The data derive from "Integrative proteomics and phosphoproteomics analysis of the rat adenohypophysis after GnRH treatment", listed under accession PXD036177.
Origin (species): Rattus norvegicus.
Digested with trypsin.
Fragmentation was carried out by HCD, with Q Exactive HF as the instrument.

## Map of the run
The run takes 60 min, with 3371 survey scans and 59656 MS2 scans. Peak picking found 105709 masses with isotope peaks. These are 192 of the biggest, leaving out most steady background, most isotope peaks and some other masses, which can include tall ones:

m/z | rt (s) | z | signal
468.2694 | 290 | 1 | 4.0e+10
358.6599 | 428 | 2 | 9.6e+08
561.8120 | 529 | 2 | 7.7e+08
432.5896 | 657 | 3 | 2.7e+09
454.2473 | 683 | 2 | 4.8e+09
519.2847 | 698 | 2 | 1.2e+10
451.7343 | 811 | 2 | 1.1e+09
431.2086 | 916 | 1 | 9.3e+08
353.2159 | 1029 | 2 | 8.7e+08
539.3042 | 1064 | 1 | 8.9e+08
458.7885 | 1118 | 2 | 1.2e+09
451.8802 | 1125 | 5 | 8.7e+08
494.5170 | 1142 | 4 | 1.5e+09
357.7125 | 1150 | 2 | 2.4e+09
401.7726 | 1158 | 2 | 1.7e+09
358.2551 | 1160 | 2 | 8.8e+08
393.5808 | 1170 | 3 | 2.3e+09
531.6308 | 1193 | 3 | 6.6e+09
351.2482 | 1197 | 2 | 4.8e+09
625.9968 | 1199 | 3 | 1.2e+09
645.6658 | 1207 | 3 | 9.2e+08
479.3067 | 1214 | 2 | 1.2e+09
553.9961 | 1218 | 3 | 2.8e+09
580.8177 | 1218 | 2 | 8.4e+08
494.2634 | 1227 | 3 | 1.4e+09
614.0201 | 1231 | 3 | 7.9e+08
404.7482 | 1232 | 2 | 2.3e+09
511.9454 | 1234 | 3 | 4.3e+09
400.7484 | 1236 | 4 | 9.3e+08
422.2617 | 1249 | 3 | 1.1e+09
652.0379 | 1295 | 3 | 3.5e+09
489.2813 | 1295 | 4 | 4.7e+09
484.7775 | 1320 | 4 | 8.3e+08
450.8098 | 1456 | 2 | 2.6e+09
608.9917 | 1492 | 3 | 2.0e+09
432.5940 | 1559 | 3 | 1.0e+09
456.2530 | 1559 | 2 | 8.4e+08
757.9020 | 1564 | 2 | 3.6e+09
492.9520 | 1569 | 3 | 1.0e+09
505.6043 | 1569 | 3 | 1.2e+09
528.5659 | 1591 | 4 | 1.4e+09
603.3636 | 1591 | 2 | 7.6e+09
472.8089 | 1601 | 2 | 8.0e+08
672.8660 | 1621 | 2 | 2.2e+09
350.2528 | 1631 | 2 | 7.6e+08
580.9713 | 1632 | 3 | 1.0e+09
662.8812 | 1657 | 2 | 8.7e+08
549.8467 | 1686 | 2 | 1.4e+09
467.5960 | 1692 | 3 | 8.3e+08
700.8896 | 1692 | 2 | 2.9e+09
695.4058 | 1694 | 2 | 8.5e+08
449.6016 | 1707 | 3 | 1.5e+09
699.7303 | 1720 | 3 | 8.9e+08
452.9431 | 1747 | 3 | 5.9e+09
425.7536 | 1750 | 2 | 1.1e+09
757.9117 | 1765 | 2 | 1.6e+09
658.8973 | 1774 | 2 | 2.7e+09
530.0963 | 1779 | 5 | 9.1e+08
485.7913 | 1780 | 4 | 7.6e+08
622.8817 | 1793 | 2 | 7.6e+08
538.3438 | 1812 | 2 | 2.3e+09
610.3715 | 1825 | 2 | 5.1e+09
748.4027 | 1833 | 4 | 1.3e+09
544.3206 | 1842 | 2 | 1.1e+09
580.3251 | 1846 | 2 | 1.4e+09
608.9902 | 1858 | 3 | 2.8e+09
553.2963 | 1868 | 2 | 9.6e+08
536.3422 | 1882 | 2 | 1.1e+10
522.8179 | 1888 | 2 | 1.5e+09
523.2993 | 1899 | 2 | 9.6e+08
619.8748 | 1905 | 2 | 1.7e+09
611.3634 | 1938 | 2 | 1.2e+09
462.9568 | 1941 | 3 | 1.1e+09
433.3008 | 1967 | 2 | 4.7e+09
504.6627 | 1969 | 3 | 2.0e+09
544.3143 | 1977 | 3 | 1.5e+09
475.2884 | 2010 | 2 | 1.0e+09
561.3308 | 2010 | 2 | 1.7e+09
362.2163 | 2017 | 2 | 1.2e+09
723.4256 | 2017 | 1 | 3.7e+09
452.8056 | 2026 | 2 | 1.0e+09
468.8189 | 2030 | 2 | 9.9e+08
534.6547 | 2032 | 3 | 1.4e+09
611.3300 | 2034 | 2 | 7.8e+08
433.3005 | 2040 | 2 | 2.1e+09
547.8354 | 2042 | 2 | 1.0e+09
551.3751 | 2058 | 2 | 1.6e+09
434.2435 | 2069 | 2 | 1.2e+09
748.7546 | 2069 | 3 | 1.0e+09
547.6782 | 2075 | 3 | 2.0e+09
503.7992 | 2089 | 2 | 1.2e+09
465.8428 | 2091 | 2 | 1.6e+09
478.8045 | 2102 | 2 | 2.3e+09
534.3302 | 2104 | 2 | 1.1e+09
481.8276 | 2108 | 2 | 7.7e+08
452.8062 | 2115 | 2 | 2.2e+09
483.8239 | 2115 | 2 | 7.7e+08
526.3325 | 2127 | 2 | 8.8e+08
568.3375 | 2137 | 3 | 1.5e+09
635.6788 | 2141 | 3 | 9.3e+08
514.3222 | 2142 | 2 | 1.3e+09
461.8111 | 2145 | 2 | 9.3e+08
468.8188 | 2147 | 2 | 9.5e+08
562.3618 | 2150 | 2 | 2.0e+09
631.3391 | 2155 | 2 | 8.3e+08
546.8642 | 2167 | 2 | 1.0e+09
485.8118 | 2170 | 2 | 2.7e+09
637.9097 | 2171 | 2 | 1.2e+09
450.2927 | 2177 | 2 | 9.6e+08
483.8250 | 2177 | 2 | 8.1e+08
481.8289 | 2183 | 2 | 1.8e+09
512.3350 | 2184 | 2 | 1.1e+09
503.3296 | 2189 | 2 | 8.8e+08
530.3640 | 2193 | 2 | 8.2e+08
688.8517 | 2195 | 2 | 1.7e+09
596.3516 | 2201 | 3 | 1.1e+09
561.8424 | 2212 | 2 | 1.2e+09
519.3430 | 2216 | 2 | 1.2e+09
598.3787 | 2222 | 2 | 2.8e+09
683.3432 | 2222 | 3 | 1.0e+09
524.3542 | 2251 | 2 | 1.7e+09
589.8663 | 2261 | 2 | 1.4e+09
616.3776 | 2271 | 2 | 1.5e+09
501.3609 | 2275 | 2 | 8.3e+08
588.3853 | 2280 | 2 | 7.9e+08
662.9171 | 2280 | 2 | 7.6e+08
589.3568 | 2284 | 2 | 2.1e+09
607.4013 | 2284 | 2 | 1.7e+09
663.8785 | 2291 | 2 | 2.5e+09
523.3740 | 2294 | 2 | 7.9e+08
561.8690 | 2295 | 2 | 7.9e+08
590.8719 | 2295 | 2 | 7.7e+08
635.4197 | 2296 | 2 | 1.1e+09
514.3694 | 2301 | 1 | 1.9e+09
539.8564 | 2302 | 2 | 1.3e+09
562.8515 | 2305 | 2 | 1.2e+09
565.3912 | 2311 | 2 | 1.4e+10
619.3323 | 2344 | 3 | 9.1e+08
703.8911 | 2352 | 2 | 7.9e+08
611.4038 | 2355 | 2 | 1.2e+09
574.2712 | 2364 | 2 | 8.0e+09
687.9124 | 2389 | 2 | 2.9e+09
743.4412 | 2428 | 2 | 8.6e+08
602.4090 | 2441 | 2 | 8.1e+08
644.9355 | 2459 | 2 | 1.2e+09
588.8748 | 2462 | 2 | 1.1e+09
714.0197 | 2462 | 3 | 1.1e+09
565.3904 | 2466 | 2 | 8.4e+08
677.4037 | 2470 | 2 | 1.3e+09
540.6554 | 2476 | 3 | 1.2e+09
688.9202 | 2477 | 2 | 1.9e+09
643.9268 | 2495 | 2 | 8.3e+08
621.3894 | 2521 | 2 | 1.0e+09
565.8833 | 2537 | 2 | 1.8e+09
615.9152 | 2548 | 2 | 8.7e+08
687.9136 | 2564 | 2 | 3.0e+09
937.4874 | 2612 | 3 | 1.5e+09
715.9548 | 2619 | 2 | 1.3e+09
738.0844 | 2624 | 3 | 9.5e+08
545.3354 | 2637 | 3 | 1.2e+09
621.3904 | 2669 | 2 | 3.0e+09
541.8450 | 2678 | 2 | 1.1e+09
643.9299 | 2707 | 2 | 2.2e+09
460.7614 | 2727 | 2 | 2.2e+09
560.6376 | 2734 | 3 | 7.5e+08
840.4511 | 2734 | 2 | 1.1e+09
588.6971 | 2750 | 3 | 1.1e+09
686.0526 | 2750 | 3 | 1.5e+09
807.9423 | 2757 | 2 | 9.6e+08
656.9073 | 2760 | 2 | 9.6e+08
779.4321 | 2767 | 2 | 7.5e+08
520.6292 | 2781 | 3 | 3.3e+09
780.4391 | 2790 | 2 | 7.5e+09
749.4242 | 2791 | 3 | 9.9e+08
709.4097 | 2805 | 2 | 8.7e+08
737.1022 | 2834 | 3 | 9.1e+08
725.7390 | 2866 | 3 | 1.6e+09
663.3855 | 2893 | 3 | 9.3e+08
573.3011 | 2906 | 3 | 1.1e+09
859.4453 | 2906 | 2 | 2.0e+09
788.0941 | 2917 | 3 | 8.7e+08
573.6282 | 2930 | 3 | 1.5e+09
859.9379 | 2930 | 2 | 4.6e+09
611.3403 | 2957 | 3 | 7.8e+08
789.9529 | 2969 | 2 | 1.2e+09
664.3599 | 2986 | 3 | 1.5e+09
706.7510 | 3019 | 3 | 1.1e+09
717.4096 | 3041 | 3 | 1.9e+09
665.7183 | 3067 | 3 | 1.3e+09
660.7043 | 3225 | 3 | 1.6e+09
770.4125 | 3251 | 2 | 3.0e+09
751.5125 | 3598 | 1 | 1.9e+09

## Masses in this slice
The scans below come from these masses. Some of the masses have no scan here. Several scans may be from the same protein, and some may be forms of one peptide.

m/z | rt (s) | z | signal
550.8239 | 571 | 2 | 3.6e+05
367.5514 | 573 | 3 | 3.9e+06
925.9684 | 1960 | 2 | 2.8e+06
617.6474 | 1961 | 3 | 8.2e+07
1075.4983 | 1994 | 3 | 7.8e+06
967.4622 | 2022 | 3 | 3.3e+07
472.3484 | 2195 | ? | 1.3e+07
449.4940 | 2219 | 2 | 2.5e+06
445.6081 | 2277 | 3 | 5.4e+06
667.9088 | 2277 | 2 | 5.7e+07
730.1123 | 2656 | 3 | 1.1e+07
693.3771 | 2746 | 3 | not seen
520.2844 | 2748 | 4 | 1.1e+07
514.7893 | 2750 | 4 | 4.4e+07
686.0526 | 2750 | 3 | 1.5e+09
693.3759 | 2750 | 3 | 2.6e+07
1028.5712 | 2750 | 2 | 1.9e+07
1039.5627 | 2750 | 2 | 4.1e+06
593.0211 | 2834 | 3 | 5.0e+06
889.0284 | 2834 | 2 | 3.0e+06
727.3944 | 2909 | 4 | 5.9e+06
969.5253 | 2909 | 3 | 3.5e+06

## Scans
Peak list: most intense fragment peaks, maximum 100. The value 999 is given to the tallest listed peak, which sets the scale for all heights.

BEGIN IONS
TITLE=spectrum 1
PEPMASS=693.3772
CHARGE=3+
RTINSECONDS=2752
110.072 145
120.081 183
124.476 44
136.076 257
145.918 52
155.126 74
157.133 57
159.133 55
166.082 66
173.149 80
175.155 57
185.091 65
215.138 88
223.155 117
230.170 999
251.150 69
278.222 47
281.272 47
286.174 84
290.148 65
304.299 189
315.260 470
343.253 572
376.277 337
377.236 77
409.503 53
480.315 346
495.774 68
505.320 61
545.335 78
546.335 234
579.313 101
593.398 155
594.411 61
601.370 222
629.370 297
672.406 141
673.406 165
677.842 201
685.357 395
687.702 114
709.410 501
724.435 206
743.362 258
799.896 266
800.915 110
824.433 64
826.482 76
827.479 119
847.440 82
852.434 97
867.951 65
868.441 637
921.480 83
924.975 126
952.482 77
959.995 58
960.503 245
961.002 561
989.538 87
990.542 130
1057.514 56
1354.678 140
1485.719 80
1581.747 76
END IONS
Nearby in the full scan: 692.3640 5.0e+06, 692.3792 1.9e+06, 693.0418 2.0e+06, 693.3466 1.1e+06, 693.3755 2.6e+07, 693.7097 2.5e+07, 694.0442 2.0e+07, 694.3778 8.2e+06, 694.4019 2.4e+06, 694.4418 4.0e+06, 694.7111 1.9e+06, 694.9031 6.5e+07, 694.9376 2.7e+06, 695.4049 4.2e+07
Interpreted peaks: no ion series assigned
Top candidate: no peptide assigned

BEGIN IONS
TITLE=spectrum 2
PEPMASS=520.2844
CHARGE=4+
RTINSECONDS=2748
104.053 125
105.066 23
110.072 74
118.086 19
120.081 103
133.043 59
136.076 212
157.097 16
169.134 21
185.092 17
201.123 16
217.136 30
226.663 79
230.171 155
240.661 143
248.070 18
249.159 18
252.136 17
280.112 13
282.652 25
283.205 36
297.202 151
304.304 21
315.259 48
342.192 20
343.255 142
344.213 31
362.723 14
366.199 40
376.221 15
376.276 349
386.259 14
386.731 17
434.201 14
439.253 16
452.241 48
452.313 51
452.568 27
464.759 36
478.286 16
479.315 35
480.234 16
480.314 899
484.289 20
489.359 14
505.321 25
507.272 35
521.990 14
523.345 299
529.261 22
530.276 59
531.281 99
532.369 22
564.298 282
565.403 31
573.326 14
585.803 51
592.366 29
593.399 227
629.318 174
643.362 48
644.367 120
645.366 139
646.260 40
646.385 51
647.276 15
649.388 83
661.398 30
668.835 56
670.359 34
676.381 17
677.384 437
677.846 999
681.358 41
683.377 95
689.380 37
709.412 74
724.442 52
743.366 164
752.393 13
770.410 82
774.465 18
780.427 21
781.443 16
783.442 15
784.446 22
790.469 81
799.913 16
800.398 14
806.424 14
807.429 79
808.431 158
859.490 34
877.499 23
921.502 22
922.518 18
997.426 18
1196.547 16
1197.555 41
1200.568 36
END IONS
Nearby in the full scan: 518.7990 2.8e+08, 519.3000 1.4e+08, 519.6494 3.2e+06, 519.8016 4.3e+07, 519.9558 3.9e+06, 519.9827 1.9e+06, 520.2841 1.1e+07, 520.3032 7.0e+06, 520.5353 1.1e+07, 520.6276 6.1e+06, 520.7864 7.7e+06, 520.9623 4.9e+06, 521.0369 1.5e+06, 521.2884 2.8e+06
Interpreted peaks: 104.053 = immonium M, 110.072 = immonium H, 120.081 = immonium F, 157.097 = int(PS-28), 185.092 = int(PS), 201.123 = int(SL), 230.171 = intact tag, 240.661 = b2(2+), 297.202 = b3(2+), 315.259 = a1, 343.255 = b1, 362.723 = b4(2+), 376.276 = y1, 480.314 = b2, 505.321 = y2, 529.261 = y7(2+), 565.403 = a3, 585.803 = y8(2+), 593.399 = b3, 629.318 = y9(2+), 668.835 = y10-18(2+), 677.846 = y10(2+), 709.412 = y4, 724.442 = b4, 743.366 = y11(2+), 799.913 = y12(2+)
Top candidate: (+229.16)-IHIMPSLNPDGFEK(+229.16) plus a sodium ion in place of a proton (+21.982 Da), site not determined
How sure: strong
Other contenders: none in contention
From: Carboxypeptidase E (Cpe, P15087)

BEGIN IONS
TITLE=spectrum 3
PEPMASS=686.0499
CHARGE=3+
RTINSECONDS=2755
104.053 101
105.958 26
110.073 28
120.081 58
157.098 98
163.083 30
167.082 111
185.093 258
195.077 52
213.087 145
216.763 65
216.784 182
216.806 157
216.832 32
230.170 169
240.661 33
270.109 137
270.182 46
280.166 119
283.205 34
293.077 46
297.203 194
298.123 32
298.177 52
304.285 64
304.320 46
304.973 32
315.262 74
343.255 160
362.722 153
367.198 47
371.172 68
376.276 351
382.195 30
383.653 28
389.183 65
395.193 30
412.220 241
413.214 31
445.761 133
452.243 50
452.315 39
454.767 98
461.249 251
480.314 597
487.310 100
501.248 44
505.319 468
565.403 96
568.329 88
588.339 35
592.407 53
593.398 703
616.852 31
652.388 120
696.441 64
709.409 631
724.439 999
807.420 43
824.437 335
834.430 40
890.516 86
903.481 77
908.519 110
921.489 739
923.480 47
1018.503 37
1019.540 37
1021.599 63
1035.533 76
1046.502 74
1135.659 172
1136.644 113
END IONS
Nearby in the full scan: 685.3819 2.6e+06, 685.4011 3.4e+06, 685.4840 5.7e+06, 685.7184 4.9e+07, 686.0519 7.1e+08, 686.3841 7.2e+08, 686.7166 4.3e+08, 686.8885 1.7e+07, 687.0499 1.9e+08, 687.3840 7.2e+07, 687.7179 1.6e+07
Relative to scan 2, the neutral mass is about 21.98 Da lighter. Shared peaks include scan 2's b2(2+), b3, b3(2+), b4, b4(2+), y1, y2 and y4.
Interpreted peaks: 104.053 = immonium M, 110.073 = immonium H, 120.081 = immonium F, 157.098 = int(PS-28), 167.082 = int(PS-18), 185.093 = int(PS), 213.087 = int(PD), 230.170 = intact tag, 240.661 = b2(2+), 270.109 = int(PDG), 280.166 = int(PSL-18), 297.203 = b3(2+), 298.177 = int(PSL), 315.262 = a1, 343.255 = b1, 362.722 = b4(2+), 376.276 = y1, 412.220 = int(PSLN), 445.761 = b6-18(2+), 452.243 = y6-18(2+), 452.315 = a2, 454.767 = b6(2+), 461.249 = y6(2+), 480.314 = b2, 487.310 = y2-18, 505.319 = y2, 565.403 = a3, 568.329 = b8(2+), 593.398 = b3, 616.852 = b9(2+), 652.388 = y3, 696.441 = a4, 709.409 = y4, 724.439 = b4, 824.437 = y5, 890.516 = b6-18, 903.481 = y6-18, 908.519 = b6, 921.489 = y6, 1018.503 = y7-17, 1021.599 = b7, 1035.533 = y7, 1135.659 = b8
Top candidate: (+229.16)-IHIMPSLNPDGFEK(+229.16)
How sure: very strong
Other contenders: none in contention
From: Carboxypeptidase E (Cpe, P15087)

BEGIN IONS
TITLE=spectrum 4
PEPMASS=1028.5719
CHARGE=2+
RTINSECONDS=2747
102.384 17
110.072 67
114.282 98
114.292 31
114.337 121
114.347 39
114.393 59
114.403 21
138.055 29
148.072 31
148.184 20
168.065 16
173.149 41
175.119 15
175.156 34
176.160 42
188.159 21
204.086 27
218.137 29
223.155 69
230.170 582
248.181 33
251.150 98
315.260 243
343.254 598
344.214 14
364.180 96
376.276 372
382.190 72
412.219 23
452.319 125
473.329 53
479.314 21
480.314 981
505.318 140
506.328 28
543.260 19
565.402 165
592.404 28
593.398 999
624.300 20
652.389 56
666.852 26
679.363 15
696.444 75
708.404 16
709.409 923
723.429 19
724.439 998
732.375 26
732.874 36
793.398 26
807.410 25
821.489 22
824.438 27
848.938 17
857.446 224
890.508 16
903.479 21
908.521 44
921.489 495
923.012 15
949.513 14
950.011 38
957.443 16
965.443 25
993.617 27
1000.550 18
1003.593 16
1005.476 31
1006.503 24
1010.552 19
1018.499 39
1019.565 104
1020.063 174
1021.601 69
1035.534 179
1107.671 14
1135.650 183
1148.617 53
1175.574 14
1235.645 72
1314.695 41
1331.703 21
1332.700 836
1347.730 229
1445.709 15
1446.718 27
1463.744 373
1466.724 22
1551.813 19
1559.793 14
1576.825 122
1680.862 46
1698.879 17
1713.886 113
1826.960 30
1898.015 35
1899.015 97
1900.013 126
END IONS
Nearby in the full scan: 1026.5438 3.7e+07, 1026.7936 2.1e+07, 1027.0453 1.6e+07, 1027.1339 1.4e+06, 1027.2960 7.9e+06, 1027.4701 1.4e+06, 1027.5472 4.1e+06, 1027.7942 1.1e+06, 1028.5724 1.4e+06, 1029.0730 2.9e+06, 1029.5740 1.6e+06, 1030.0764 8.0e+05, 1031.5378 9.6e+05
The same neutral mass as scan 3, at another charge and at about the same time. The peaks in common include that scan's b8, y1, y2, y3, y4, y5, y6 and y7.
Interpreted peaks: 110.072 = immonium H, 223.155 = int(HI-28), 230.170 = intact tag, 251.150 = int(HI), 315.260 = a1, 343.254 = b1, 376.276 = y1, 382.190 = int(HIM), 412.219 = int(PSLN), 452.319 = a2, 480.314 = b2, 505.318 = y2, 565.402 = a3, 593.398 = b3, 624.300 = int(PSLNPD), 652.389 = y3, 666.852 = y10(2+), 696.444 = a4, 709.409 = y4, 724.439 = b4, 732.375 = y11(2+), 732.874 = y11(2+)+i, 807.410 = y5-17, 821.489 = b5, 824.438 = y5, 848.938 = y13-17(2+), 857.446 = y13(2+), 890.508 = b6-18, 903.479 = y6-18, 908.521 = b6, 921.489 = y6, 993.617 = a7, 1003.593 = b7-18, 1018.499 = y7-17, 1019.565 = precursor-18(2+), 1020.063 = precursor-17(2+), 1021.601 = b7, 1035.534 = y7, 1135.650 = b8, 1148.617 = y8, 1235.645 = y9, 1314.695 = y10-18, 1332.700 = y10, 1347.730 = b10, 1446.718 = y11-17, 1463.744 = y11, 1551.813 = b12, 1559.793 = y12-17, 1576.825 = y12, 1680.862 = b13, 1713.886 = y13
Top candidate: (+229.16)-IHIMPSLNPDGFEK(+229.16)
How sure: very strong
Other contenders: none in contention
From: Carboxypeptidase E (Cpe, P15087)

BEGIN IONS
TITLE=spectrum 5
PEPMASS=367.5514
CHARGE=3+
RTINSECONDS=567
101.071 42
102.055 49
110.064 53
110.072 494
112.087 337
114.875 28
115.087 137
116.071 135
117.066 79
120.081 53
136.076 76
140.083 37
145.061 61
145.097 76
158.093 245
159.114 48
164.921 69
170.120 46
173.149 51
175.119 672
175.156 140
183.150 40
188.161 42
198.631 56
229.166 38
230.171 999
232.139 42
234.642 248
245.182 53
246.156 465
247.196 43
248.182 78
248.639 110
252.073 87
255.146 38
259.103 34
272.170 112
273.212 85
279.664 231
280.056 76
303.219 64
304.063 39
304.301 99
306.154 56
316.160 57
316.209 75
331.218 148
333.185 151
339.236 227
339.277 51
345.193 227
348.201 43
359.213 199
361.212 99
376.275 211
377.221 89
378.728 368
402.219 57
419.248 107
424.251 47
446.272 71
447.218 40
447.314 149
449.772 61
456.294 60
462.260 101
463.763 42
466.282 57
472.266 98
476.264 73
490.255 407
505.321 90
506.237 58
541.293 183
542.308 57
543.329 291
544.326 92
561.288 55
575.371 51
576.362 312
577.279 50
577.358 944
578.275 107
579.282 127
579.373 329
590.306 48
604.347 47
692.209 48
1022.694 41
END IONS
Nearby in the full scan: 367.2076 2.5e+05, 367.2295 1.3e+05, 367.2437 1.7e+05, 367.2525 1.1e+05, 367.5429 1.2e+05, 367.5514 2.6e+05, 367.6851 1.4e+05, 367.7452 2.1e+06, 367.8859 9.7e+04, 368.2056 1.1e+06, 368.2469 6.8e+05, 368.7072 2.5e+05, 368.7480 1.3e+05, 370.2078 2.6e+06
Interpreted peaks: 112.087 = immonium R-17, 158.093 = y1-17, 175.119 = y1, 230.171 = intact tag, 246.156 = y2, 272.170 = y5(2+), 279.664 = b3(2+), 316.160 = y3-17, 333.185 = y3, 345.193 = b1, 378.728 = y7(2+), 402.219 = b2, 419.248 = b6-18(2+), 446.272 = y4, 463.763 = b7(2+), 541.293 = b3-17, 543.329 = y5
Top candidate: (+229.16)-DGRPLSAR
How sure: very strong
Other contenders: none in contention
From: Lysosomal cobalamin transport escort protein LMBD1 (Lmbrd1, Q6AZ61)

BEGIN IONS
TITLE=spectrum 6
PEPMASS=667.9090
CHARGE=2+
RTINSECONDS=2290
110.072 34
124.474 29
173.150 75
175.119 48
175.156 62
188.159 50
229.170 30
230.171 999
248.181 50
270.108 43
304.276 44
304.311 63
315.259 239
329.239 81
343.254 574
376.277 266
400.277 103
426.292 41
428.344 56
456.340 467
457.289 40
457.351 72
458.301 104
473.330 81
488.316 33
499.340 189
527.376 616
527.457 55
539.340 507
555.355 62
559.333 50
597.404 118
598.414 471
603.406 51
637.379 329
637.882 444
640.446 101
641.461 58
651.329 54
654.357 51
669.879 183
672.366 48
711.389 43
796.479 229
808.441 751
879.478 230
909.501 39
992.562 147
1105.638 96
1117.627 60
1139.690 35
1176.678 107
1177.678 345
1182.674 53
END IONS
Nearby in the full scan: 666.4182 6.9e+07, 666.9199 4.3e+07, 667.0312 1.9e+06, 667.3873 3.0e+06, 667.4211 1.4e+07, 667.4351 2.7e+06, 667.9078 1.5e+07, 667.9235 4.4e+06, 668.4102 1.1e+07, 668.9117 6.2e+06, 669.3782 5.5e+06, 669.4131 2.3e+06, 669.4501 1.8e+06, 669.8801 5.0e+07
Interpreted peaks: 230.171 = intact tag, 270.108 = int(PGN(+0.98)), 315.259 = a1, 343.254 = b1, 376.277 = y1, 428.344 = a2, 456.340 = b2, 527.376 = b3, 539.340 = y2, 711.389 = y4, 796.479 = b6, 808.441 = y5, 879.478 = y6, 992.562 = y7
Top candidate: (+229.16)-LLAPGN(+0.98)YK(+229.16)
How sure: very strong
Other contenders: none in contention
From: a variant or close relative of Carboxypeptidase E (Cpe, P15087)

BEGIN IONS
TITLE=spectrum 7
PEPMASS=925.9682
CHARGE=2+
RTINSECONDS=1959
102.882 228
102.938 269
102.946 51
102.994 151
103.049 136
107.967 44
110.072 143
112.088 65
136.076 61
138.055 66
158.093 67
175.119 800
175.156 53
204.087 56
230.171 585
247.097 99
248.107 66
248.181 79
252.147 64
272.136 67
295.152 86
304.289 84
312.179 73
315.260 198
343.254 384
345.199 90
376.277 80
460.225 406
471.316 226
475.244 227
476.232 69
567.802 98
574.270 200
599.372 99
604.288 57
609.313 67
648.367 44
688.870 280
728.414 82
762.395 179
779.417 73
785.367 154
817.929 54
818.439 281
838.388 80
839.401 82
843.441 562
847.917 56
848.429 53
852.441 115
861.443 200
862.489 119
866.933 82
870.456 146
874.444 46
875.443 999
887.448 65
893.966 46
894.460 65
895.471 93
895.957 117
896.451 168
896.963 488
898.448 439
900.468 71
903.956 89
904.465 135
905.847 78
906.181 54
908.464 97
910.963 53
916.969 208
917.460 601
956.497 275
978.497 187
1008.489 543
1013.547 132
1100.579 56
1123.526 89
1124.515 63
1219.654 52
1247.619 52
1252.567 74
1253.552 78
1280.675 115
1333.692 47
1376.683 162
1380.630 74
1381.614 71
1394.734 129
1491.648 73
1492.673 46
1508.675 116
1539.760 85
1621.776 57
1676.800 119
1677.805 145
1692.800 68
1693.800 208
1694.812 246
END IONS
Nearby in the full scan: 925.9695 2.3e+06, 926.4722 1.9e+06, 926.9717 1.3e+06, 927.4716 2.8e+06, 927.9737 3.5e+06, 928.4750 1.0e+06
Interpreted peaks: 110.072 = immonium H, 112.088 = immonium R-17, 136.076 = immonium Y, 158.093 = y1-17, 175.119 = y1, 230.171 = intact tag, 295.152 = y2-17, 312.179 = y2, 315.260 = a1, 343.254 = b1, 471.316 = b2, 475.244 = y3, 476.232 = y7(2+), 599.372 = b3, 604.288 = y4, 728.414 = b4, 838.388 = y6, 843.441 = b5, 900.468 = b6, 916.969 = precursor-18(2+), 917.460 = precursor-17(2+), 1008.489 = y8, 1013.547 = b7, 1100.579 = b8, 1123.526 = y9, 1252.567 = y10, 1376.683 = b10, 1380.630 = y11, 1491.648 = y12-17, 1508.675 = y12, 1539.760 = b11, 1676.800 = b12, 1677.805 = b12+i
Top candidate: (+229.16)-LQQEDGISFEYHR
How sure: very strong
Other contenders: none in contention
From: Carboxypeptidase E (Cpe, P15087)

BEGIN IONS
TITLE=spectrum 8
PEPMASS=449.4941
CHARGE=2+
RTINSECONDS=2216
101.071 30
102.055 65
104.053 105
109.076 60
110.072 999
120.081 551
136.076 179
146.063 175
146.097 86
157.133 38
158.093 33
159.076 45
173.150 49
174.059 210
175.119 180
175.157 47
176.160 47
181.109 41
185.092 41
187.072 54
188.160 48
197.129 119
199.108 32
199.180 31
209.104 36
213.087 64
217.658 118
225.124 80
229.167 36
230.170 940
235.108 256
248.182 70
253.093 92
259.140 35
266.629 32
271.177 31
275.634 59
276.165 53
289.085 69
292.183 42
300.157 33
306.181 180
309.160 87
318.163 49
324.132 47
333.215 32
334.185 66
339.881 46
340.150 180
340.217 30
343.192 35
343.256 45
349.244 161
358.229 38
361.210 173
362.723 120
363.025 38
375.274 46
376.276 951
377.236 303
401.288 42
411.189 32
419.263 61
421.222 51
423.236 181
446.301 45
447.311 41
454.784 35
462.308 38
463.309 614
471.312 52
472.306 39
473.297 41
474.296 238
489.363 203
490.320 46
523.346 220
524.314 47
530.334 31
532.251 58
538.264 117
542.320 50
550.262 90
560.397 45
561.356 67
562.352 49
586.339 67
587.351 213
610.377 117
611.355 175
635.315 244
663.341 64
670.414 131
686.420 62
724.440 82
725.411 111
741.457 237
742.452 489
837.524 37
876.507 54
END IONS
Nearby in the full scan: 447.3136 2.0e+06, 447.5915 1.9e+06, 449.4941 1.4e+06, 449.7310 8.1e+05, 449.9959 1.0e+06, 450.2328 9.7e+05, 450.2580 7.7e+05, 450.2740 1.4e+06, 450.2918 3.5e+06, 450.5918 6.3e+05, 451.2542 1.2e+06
Interpreted peaks: no ion series assigned
Top candidate: no confident match

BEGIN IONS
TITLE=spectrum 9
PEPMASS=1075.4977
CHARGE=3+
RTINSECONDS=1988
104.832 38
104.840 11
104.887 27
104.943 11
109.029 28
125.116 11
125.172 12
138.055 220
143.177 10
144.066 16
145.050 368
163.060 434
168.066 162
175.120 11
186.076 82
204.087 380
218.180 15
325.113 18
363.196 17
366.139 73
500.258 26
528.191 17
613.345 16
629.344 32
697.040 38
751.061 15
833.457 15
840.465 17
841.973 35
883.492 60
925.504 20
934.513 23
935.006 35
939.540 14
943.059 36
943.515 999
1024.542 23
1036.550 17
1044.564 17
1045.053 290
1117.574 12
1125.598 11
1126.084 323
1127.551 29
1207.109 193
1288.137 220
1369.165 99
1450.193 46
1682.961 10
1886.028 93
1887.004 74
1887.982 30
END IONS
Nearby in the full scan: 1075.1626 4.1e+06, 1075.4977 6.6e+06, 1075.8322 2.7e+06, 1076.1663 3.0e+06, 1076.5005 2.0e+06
Interpreted peaks: 138.055 = oxonium HexNAc fragment, 144.066 = oxonium HexNAc fragment, 168.066 = oxonium HexNAc-2H2O, 175.120 = y1, 186.076 = oxonium HexNAc-H2O, 204.087 = oxonium HexNAc, 363.196 = y3, 366.139 = oxonium HexHexNAc, 500.258 = y4, 528.191 = oxonium Hex2HexNAc, 613.345 = y5, 629.344 = Y1(3+), 697.040 = Y2(3+), 751.061 = Y3(3+), 840.465 = y7, 841.973 = Y0(2+), 939.540 = y8, 943.515 = Y1(2+), 1045.053 = Y2(2+), 1126.084 = Y3(2+), 1207.109 = Y4(2+), 1288.137 = Y5(2+), 1682.961 = Y0, 1886.028 = Y1
Top candidate: (+229.16)-GN(+1540.53)ETIVNLIHSTR picked at isotope +1
How sure: strong
Other contenders: none in contention
From: Carboxypeptidase E (Cpe, P15087)

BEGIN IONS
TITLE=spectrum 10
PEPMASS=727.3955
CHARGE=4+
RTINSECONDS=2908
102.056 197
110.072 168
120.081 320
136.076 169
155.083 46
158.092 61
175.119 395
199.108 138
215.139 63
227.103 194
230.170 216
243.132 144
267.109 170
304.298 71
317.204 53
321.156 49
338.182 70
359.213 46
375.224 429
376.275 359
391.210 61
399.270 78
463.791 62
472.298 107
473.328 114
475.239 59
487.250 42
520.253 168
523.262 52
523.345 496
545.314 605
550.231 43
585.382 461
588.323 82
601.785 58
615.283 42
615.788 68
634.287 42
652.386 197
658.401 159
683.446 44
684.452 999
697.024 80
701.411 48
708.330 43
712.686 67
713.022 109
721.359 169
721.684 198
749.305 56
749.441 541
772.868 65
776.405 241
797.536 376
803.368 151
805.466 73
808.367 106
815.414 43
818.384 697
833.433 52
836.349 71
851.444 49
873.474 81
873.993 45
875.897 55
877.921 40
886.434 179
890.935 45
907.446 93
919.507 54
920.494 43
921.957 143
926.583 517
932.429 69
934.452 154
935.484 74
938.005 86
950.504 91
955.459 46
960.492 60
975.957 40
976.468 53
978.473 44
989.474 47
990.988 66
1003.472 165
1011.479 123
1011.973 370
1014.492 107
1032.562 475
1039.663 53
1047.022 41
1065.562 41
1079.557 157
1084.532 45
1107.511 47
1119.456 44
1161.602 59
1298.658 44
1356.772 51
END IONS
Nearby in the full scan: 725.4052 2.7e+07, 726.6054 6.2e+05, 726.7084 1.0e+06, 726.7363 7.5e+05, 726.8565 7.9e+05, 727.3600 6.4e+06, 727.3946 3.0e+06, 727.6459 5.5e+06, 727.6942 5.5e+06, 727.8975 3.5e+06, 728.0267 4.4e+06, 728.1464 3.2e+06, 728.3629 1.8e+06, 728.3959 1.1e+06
Interpreted peaks: 102.056 = immonium E, 110.072 = immonium H, 120.081 = immonium F, 155.083 = int(PG), 199.108 = int(EP-28), 215.139 = int(IE-28), 227.103 = int(EP), 230.170 = intact tag, 243.132 = int(IE), 267.109 = int(HE), 359.213 = b1, 375.224 = y4(2+), 376.275 = y1, 391.210 = int(PGVH), 472.298 = b2, 520.253 = int(PGVHE), 523.345 = y2, 585.382 = b3, 652.386 = y3, 684.452 = b4, 749.441 = y4, 776.405 = y12(2+), 797.536 = b5, 833.433 = y13(2+), 873.474 = b14(2+), 890.935 = y14(2+), 926.583 = b6, 934.452 = y15(2+), 938.005 = b15(2+), 990.988 = y16(2+), 1032.562 = y7, 1039.663 = b7, 1047.022 = y17-17(2+), 1079.557 = b18(2+), 1161.602 = y8, 1298.658 = y9
Top candidate: (+229.16)-ELLVIELSDNPGVHEPGEPEFK(+229.16)
How sure: very strong
Other contenders: none in contention
From: Carboxypeptidase E (Cpe, P15087)

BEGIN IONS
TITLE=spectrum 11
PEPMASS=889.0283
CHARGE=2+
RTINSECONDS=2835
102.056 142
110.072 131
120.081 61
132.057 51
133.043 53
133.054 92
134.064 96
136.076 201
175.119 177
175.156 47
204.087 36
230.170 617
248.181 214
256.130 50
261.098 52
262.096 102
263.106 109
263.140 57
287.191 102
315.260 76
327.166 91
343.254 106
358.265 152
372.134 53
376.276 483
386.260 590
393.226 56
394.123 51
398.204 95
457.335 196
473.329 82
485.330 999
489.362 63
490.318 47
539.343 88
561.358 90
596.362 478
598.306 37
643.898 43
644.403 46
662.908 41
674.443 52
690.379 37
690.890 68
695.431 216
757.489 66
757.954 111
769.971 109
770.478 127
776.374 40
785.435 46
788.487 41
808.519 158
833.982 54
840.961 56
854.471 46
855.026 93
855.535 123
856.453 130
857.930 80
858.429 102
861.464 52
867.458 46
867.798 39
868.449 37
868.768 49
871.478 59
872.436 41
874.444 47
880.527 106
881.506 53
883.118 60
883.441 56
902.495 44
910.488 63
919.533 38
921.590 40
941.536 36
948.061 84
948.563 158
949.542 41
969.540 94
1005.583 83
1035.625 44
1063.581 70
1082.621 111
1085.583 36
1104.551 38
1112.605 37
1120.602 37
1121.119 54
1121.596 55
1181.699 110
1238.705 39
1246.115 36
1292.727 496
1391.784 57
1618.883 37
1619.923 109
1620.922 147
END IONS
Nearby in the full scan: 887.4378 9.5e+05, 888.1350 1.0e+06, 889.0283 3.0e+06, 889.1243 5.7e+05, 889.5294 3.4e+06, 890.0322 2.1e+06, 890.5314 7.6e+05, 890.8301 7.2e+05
Interpreted peaks: 133.043 = immonium C(cam), 136.076 = immonium Y, 230.170 = intact tag, 287.191 = b1, 358.265 = a2, 372.134 = int(PC(+57.02)N), 376.276 = y1, 386.260 = b2, 457.335 = a3, 485.330 = b3, 539.343 = y2, 596.362 = y3, 598.306 = int(PC(+57.02)NIL), 695.431 = y4, 808.519 = y5, 856.453 = b6, 880.527 = precursor-17(2+), 921.590 = y6, 969.540 = b7, 1035.625 = y7, 1082.621 = b8, 1181.699 = b9, 1238.705 = b10, 1292.727 = y9, 1391.784 = y10
Top candidate: (+229.16)-GVVPC(+57.02)NILVGYK(+229.16)
How sure: very strong
Other contenders: none in contention
From: RNA-directed DNA polymerase (Q6QI17)

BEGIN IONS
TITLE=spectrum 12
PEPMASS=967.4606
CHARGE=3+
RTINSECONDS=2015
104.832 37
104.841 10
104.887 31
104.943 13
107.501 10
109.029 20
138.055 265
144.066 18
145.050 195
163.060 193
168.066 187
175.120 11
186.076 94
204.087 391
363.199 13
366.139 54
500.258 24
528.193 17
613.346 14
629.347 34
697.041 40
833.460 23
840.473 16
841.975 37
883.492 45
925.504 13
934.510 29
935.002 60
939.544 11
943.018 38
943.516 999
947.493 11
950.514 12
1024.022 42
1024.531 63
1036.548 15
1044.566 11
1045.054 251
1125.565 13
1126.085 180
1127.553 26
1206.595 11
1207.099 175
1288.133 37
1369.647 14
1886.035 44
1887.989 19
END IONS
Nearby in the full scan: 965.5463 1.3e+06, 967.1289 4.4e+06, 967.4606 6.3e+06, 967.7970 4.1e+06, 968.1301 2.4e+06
Interpreted peaks: 138.055 = oxonium HexNAc fragment, 144.066 = oxonium HexNAc fragment, 168.066 = oxonium HexNAc-2H2O, 175.120 = y1, 186.076 = oxonium HexNAc-H2O, 204.087 = oxonium HexNAc, 363.199 = y3, 366.139 = oxonium HexHexNAc, 500.258 = y4, 528.193 = oxonium Hex2HexNAc, 613.346 = y5, 629.347 = Y1(3+), 697.041 = Y2(3+), 840.473 = y7, 841.975 = Y0(2+), 939.544 = y8, 943.516 = Y1(2+), 1045.054 = Y2(2+), 1126.085 = Y3(2+), 1207.099 = Y4(2+), 1288.133 = Y5(2+), 1886.035 = Y1
Top candidate: (+229.16)-GN(+1216.42)ETIVNLIHSTR picked at isotope +1
How sure: strong
Other contenders: none in contention
From: Carboxypeptidase E (Cpe, P15087)

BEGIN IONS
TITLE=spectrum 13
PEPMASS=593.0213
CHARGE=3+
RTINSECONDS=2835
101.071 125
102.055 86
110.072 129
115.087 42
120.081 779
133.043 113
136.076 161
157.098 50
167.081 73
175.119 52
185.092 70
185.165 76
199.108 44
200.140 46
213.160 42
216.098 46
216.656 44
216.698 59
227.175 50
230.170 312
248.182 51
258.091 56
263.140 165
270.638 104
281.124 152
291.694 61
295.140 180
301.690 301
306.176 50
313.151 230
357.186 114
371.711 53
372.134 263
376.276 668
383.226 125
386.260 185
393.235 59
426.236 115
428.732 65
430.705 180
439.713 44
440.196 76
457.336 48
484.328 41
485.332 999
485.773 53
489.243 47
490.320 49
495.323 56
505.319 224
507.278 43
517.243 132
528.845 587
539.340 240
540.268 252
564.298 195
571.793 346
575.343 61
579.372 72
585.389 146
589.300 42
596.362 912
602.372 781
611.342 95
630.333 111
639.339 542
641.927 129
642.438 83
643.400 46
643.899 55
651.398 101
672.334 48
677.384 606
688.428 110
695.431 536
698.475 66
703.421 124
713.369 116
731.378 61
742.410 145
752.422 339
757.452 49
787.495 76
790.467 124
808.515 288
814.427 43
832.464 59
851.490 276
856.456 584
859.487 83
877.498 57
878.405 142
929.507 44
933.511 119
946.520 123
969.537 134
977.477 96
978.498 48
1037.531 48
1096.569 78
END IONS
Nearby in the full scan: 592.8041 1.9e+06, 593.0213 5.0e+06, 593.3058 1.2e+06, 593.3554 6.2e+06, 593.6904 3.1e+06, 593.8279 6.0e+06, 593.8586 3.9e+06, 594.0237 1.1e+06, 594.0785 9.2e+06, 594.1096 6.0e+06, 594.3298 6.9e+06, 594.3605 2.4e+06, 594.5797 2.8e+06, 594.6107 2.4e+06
The same neutral mass as scan 11, in a different charge state and at about the same time. Shared peaks include scan 11's b3, b6, b7, y1, y2, y3, y4 and y5.
Interpreted peaks: 133.043 = immonium C(cam), 136.076 = immonium Y, 230.170 = intact tag, 372.134 = int(PC(+57.02)N), 376.276 = y1, 386.260 = b2, 457.336 = a3, 485.332 = b3, 539.340 = y2, 596.362 = y3, 695.431 = y4, 742.410 = b5, 808.515 = y5, 856.456 = b6, 969.537 = b7
Top candidate: (+229.16)-GVVPC(+57.02)NILVGYK(+229.16)
How sure: very strong
Other contenders: none in contention
From: RNA-directed DNA polymerase (Q6QI17)
Probable second peptide in the scan: (+229.16)-GDDITM(+15.99)VLILPK(+229.16)PEK(+229.16) (4+), giving 505.319 = y2, 517.243 = b3, 602.372 = y3, 630.333 = b4, 731.378 = b5, 977.477 = b7

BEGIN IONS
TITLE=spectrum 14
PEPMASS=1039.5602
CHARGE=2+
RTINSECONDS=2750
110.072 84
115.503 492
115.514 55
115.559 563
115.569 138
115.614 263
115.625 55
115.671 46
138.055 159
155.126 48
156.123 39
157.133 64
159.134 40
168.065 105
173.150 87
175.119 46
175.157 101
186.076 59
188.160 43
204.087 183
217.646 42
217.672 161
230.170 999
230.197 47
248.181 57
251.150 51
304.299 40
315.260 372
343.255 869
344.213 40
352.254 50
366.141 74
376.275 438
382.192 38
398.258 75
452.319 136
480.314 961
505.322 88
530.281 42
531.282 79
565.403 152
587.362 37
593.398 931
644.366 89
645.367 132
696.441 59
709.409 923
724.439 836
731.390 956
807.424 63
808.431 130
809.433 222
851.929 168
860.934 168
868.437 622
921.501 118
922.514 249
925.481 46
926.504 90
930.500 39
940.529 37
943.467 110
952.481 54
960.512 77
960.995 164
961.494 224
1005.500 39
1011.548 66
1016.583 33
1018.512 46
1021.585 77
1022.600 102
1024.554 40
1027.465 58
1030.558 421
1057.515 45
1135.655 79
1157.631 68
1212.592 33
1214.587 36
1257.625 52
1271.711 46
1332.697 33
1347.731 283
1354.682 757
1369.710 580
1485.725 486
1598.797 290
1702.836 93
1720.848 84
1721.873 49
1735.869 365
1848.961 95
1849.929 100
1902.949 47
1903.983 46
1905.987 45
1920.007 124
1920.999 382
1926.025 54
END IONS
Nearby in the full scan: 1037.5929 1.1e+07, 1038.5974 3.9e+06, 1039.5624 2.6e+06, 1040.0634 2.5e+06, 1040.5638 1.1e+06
Same neutral mass as scan 2, at another charge and at about the same time. The peaks in common include scan 2's b1, b2, b3, b4, y1, y2 and y4.
Interpreted peaks: 110.072 = immonium H, 230.170 = intact tag, 251.150 = int(HI), 315.260 = a1, 343.255 = b1, 376.275 = y1, 382.192 = int(HIM), 452.319 = a2, 480.314 = b2, 505.322 = y2, 565.403 = a3, 593.398 = b3, 696.441 = a4, 709.409 = y4, 724.439 = b4, 851.929 = b13(2+), 868.437 = y13(2+), 943.467 = y6, 1030.558 = precursor-18(2+), 1057.515 = y7, 1135.655 = b8, 1257.625 = y9, 1354.682 = y10, 1369.710 = b10, 1485.725 = y11, 1598.797 = y12, 1702.836 = b13, 1735.869 = y13
Top candidate: (+229.16)-IHIMPSLNPDGFEK(+229.16), carrying a sodium ion in place of a proton (+21.982 Da) at an undetermined site
How sure: strong
Other contenders: none in contention
From: Carboxypeptidase E (Cpe, P15087)

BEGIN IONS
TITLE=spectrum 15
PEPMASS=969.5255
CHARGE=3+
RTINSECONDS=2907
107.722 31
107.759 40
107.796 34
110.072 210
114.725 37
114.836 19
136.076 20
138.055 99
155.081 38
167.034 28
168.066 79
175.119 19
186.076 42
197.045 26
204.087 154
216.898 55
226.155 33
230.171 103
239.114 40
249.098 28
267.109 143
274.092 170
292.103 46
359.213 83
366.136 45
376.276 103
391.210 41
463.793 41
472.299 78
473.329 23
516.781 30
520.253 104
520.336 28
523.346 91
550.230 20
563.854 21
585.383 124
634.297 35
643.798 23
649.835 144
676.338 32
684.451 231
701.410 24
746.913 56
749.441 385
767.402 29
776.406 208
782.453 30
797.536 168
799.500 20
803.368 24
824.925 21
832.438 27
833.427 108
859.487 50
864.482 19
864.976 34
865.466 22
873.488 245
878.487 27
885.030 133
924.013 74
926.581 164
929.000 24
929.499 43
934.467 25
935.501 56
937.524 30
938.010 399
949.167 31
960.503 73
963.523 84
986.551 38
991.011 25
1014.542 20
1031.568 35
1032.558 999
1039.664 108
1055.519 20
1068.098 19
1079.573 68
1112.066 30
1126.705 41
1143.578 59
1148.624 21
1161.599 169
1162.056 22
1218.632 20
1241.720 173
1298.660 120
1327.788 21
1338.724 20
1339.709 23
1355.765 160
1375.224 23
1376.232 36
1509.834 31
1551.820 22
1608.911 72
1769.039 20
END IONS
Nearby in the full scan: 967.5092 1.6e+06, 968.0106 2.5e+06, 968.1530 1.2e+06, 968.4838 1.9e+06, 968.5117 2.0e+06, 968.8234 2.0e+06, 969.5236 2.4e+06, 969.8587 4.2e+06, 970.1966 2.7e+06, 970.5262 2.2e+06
The same neutral mass as scan 10, in a different charge state and at about the same time. Shared peaks include scan 10's y4, y7, y8, y9, y12(2+), y13(2+), y15(2+) and y16(2+).
Interpreted peaks: 110.072 = immonium H, 155.081 = int(PG), 230.171 = intact tag, 239.114 = int(HE-28), 249.098 = int(HE-18), 267.109 = int(HE), 359.213 = b1, 376.276 = y1, 391.210 = int(PGVH), 472.299 = b2, 516.781 = y7(2+), 520.253 = int(PGVHE), 523.346 = y2, 585.383 = b3, 649.835 = y9(2+), 684.451 = b4, 749.441 = y4, 767.402 = y12-18(2+), 776.406 = y12(2+), 797.536 = b5, 833.427 = y13(2+), 864.482 = b14-18(2+), 864.976 = b14-17(2+), 873.488 = b14(2+), 878.487 = y5, 926.581 = b6, 929.000 = b15-18(2+), 929.499 = b15-17(2+), 934.467 = y15(2+), 935.501 = y6, 938.010 = b15(2+), 963.523 = precursor-18(3+), 991.011 = y16(2+), 1014.542 = y7-18, 1032.558 = y7, 1039.664 = b7, 1055.519 = y17(2+), 1079.573 = b18(2+), 1112.066 = y18(2+), 1126.705 = b8, 1161.599 = y8, 1241.720 = b9, 1298.660 = y9, 1338.724 = b10-17, 1355.765 = b10, 1509.834 = b12, 1551.820 = y12, 1608.911 = b13
Top candidate: (+229.16)-ELLVIELSDNPGVHEPGEPEFK(+229.16)
How sure: very strong
Other contenders: none in contention
From: Carboxypeptidase E (Cpe, P15087)

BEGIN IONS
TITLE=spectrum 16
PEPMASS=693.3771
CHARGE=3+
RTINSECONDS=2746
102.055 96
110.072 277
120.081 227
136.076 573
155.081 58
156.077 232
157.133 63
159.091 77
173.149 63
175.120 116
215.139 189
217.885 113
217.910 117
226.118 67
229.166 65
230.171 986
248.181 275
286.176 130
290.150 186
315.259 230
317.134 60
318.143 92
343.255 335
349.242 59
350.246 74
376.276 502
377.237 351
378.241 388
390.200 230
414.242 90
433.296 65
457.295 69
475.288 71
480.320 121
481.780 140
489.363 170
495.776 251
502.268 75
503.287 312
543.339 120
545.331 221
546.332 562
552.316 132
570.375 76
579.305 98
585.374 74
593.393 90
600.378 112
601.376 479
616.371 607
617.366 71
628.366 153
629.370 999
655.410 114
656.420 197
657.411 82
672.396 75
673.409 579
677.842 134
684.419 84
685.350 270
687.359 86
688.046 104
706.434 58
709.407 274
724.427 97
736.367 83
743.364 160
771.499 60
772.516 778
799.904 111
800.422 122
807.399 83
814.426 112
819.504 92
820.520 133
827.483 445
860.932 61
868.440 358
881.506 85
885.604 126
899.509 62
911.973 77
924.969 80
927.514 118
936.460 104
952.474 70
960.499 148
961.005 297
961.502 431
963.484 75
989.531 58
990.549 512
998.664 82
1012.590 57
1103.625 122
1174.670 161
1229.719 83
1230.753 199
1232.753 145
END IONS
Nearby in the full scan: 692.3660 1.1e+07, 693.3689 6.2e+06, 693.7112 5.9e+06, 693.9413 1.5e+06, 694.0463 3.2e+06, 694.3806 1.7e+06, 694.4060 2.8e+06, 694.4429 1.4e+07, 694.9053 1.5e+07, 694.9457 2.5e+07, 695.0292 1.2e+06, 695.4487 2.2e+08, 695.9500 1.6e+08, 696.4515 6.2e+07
Same neutral mass and time as scan 2, whose b2, b3, b4, y4, y10(2+), y11(2+) and y12(2+) are here too. So it is probably the same peptide, although on its own this scan gives no match.
Interpreted peaks: no ion series assigned
Top candidate: none found

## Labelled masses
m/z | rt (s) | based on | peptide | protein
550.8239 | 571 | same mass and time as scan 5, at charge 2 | (+229.16)-DGRPLSAR | Lmbrd1
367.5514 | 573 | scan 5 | (+229.16)-DGRPLSAR | Lmbrd1
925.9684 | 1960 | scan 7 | (+229.16)-LQQEDGISFEYHR | Cpe
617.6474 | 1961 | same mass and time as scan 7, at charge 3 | (+229.16)-LQQEDGISFEYHR | Cpe
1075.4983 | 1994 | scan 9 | (+229.16)-GN(+1540.53)ETIVNLIHSTR picked at isotope +1 | Cpe
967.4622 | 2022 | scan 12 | (+229.16)-GN(+1216.42)ETIVNLIHSTR picked at isotope +1 | Cpe
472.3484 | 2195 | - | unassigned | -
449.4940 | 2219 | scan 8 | unassigned | -
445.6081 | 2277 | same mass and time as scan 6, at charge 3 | (+229.16)-LLAPGN(+0.98)YK(+229.16) | a variant or close relative of Cpe
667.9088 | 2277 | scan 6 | (+229.16)-LLAPGN(+0.98)YK(+229.16) | a variant or close relative of Cpe
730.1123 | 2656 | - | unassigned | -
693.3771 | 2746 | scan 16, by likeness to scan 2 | (+229.16)-IHIMPSLNPDGFEK(+229.16) with a sodium ion in place of a proton (+21.982 Da); the site is not settled | Cpe
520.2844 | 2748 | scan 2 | (+229.16)-IHIMPSLNPDGFEK(+229.16) + a sodium ion in place of a proton (+21.982 Da) (site open) | Cpe
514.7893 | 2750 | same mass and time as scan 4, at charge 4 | (+229.16)-IHIMPSLNPDGFEK(+229.16) | Cpe
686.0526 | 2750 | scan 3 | (+229.16)-IHIMPSLNPDGFEK(+229.16) | Cpe
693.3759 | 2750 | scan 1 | unassigned | -
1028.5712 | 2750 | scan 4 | (+229.16)-IHIMPSLNPDGFEK(+229.16) | Cpe
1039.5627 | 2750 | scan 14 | (+229.16)-IHIMPSLNPDGFEK(+229.16) with a sodium ion in place of a proton (+21.982 Da); the site is not settled | Cpe
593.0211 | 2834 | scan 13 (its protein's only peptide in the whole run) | (+229.16)-GVVPC(+57.02)NILVGYK(+229.16) | RNA-directed DNA polymerase (Q6QI17) (rests on one peptide)
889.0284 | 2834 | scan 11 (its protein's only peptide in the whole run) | (+229.16)-GVVPC(+57.02)NILVGYK(+229.16) | RNA-directed DNA polymerase (Q6QI17) (rests on one peptide)
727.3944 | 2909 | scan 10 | (+229.16)-ELLVIELSDNPGVHEPGEPEFK(+229.16) | Cpe
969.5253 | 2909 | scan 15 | (+229.16)-ELLVIELSDNPGVHEPGEPEFK(+229.16) | Cpe

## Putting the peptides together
- Scans 2, 3, 4, 6, 7, 9, 10, 12, 14 and 15: 5 peptides of Carboxypeptidase E (Cpe, P15087) or of its close relatives.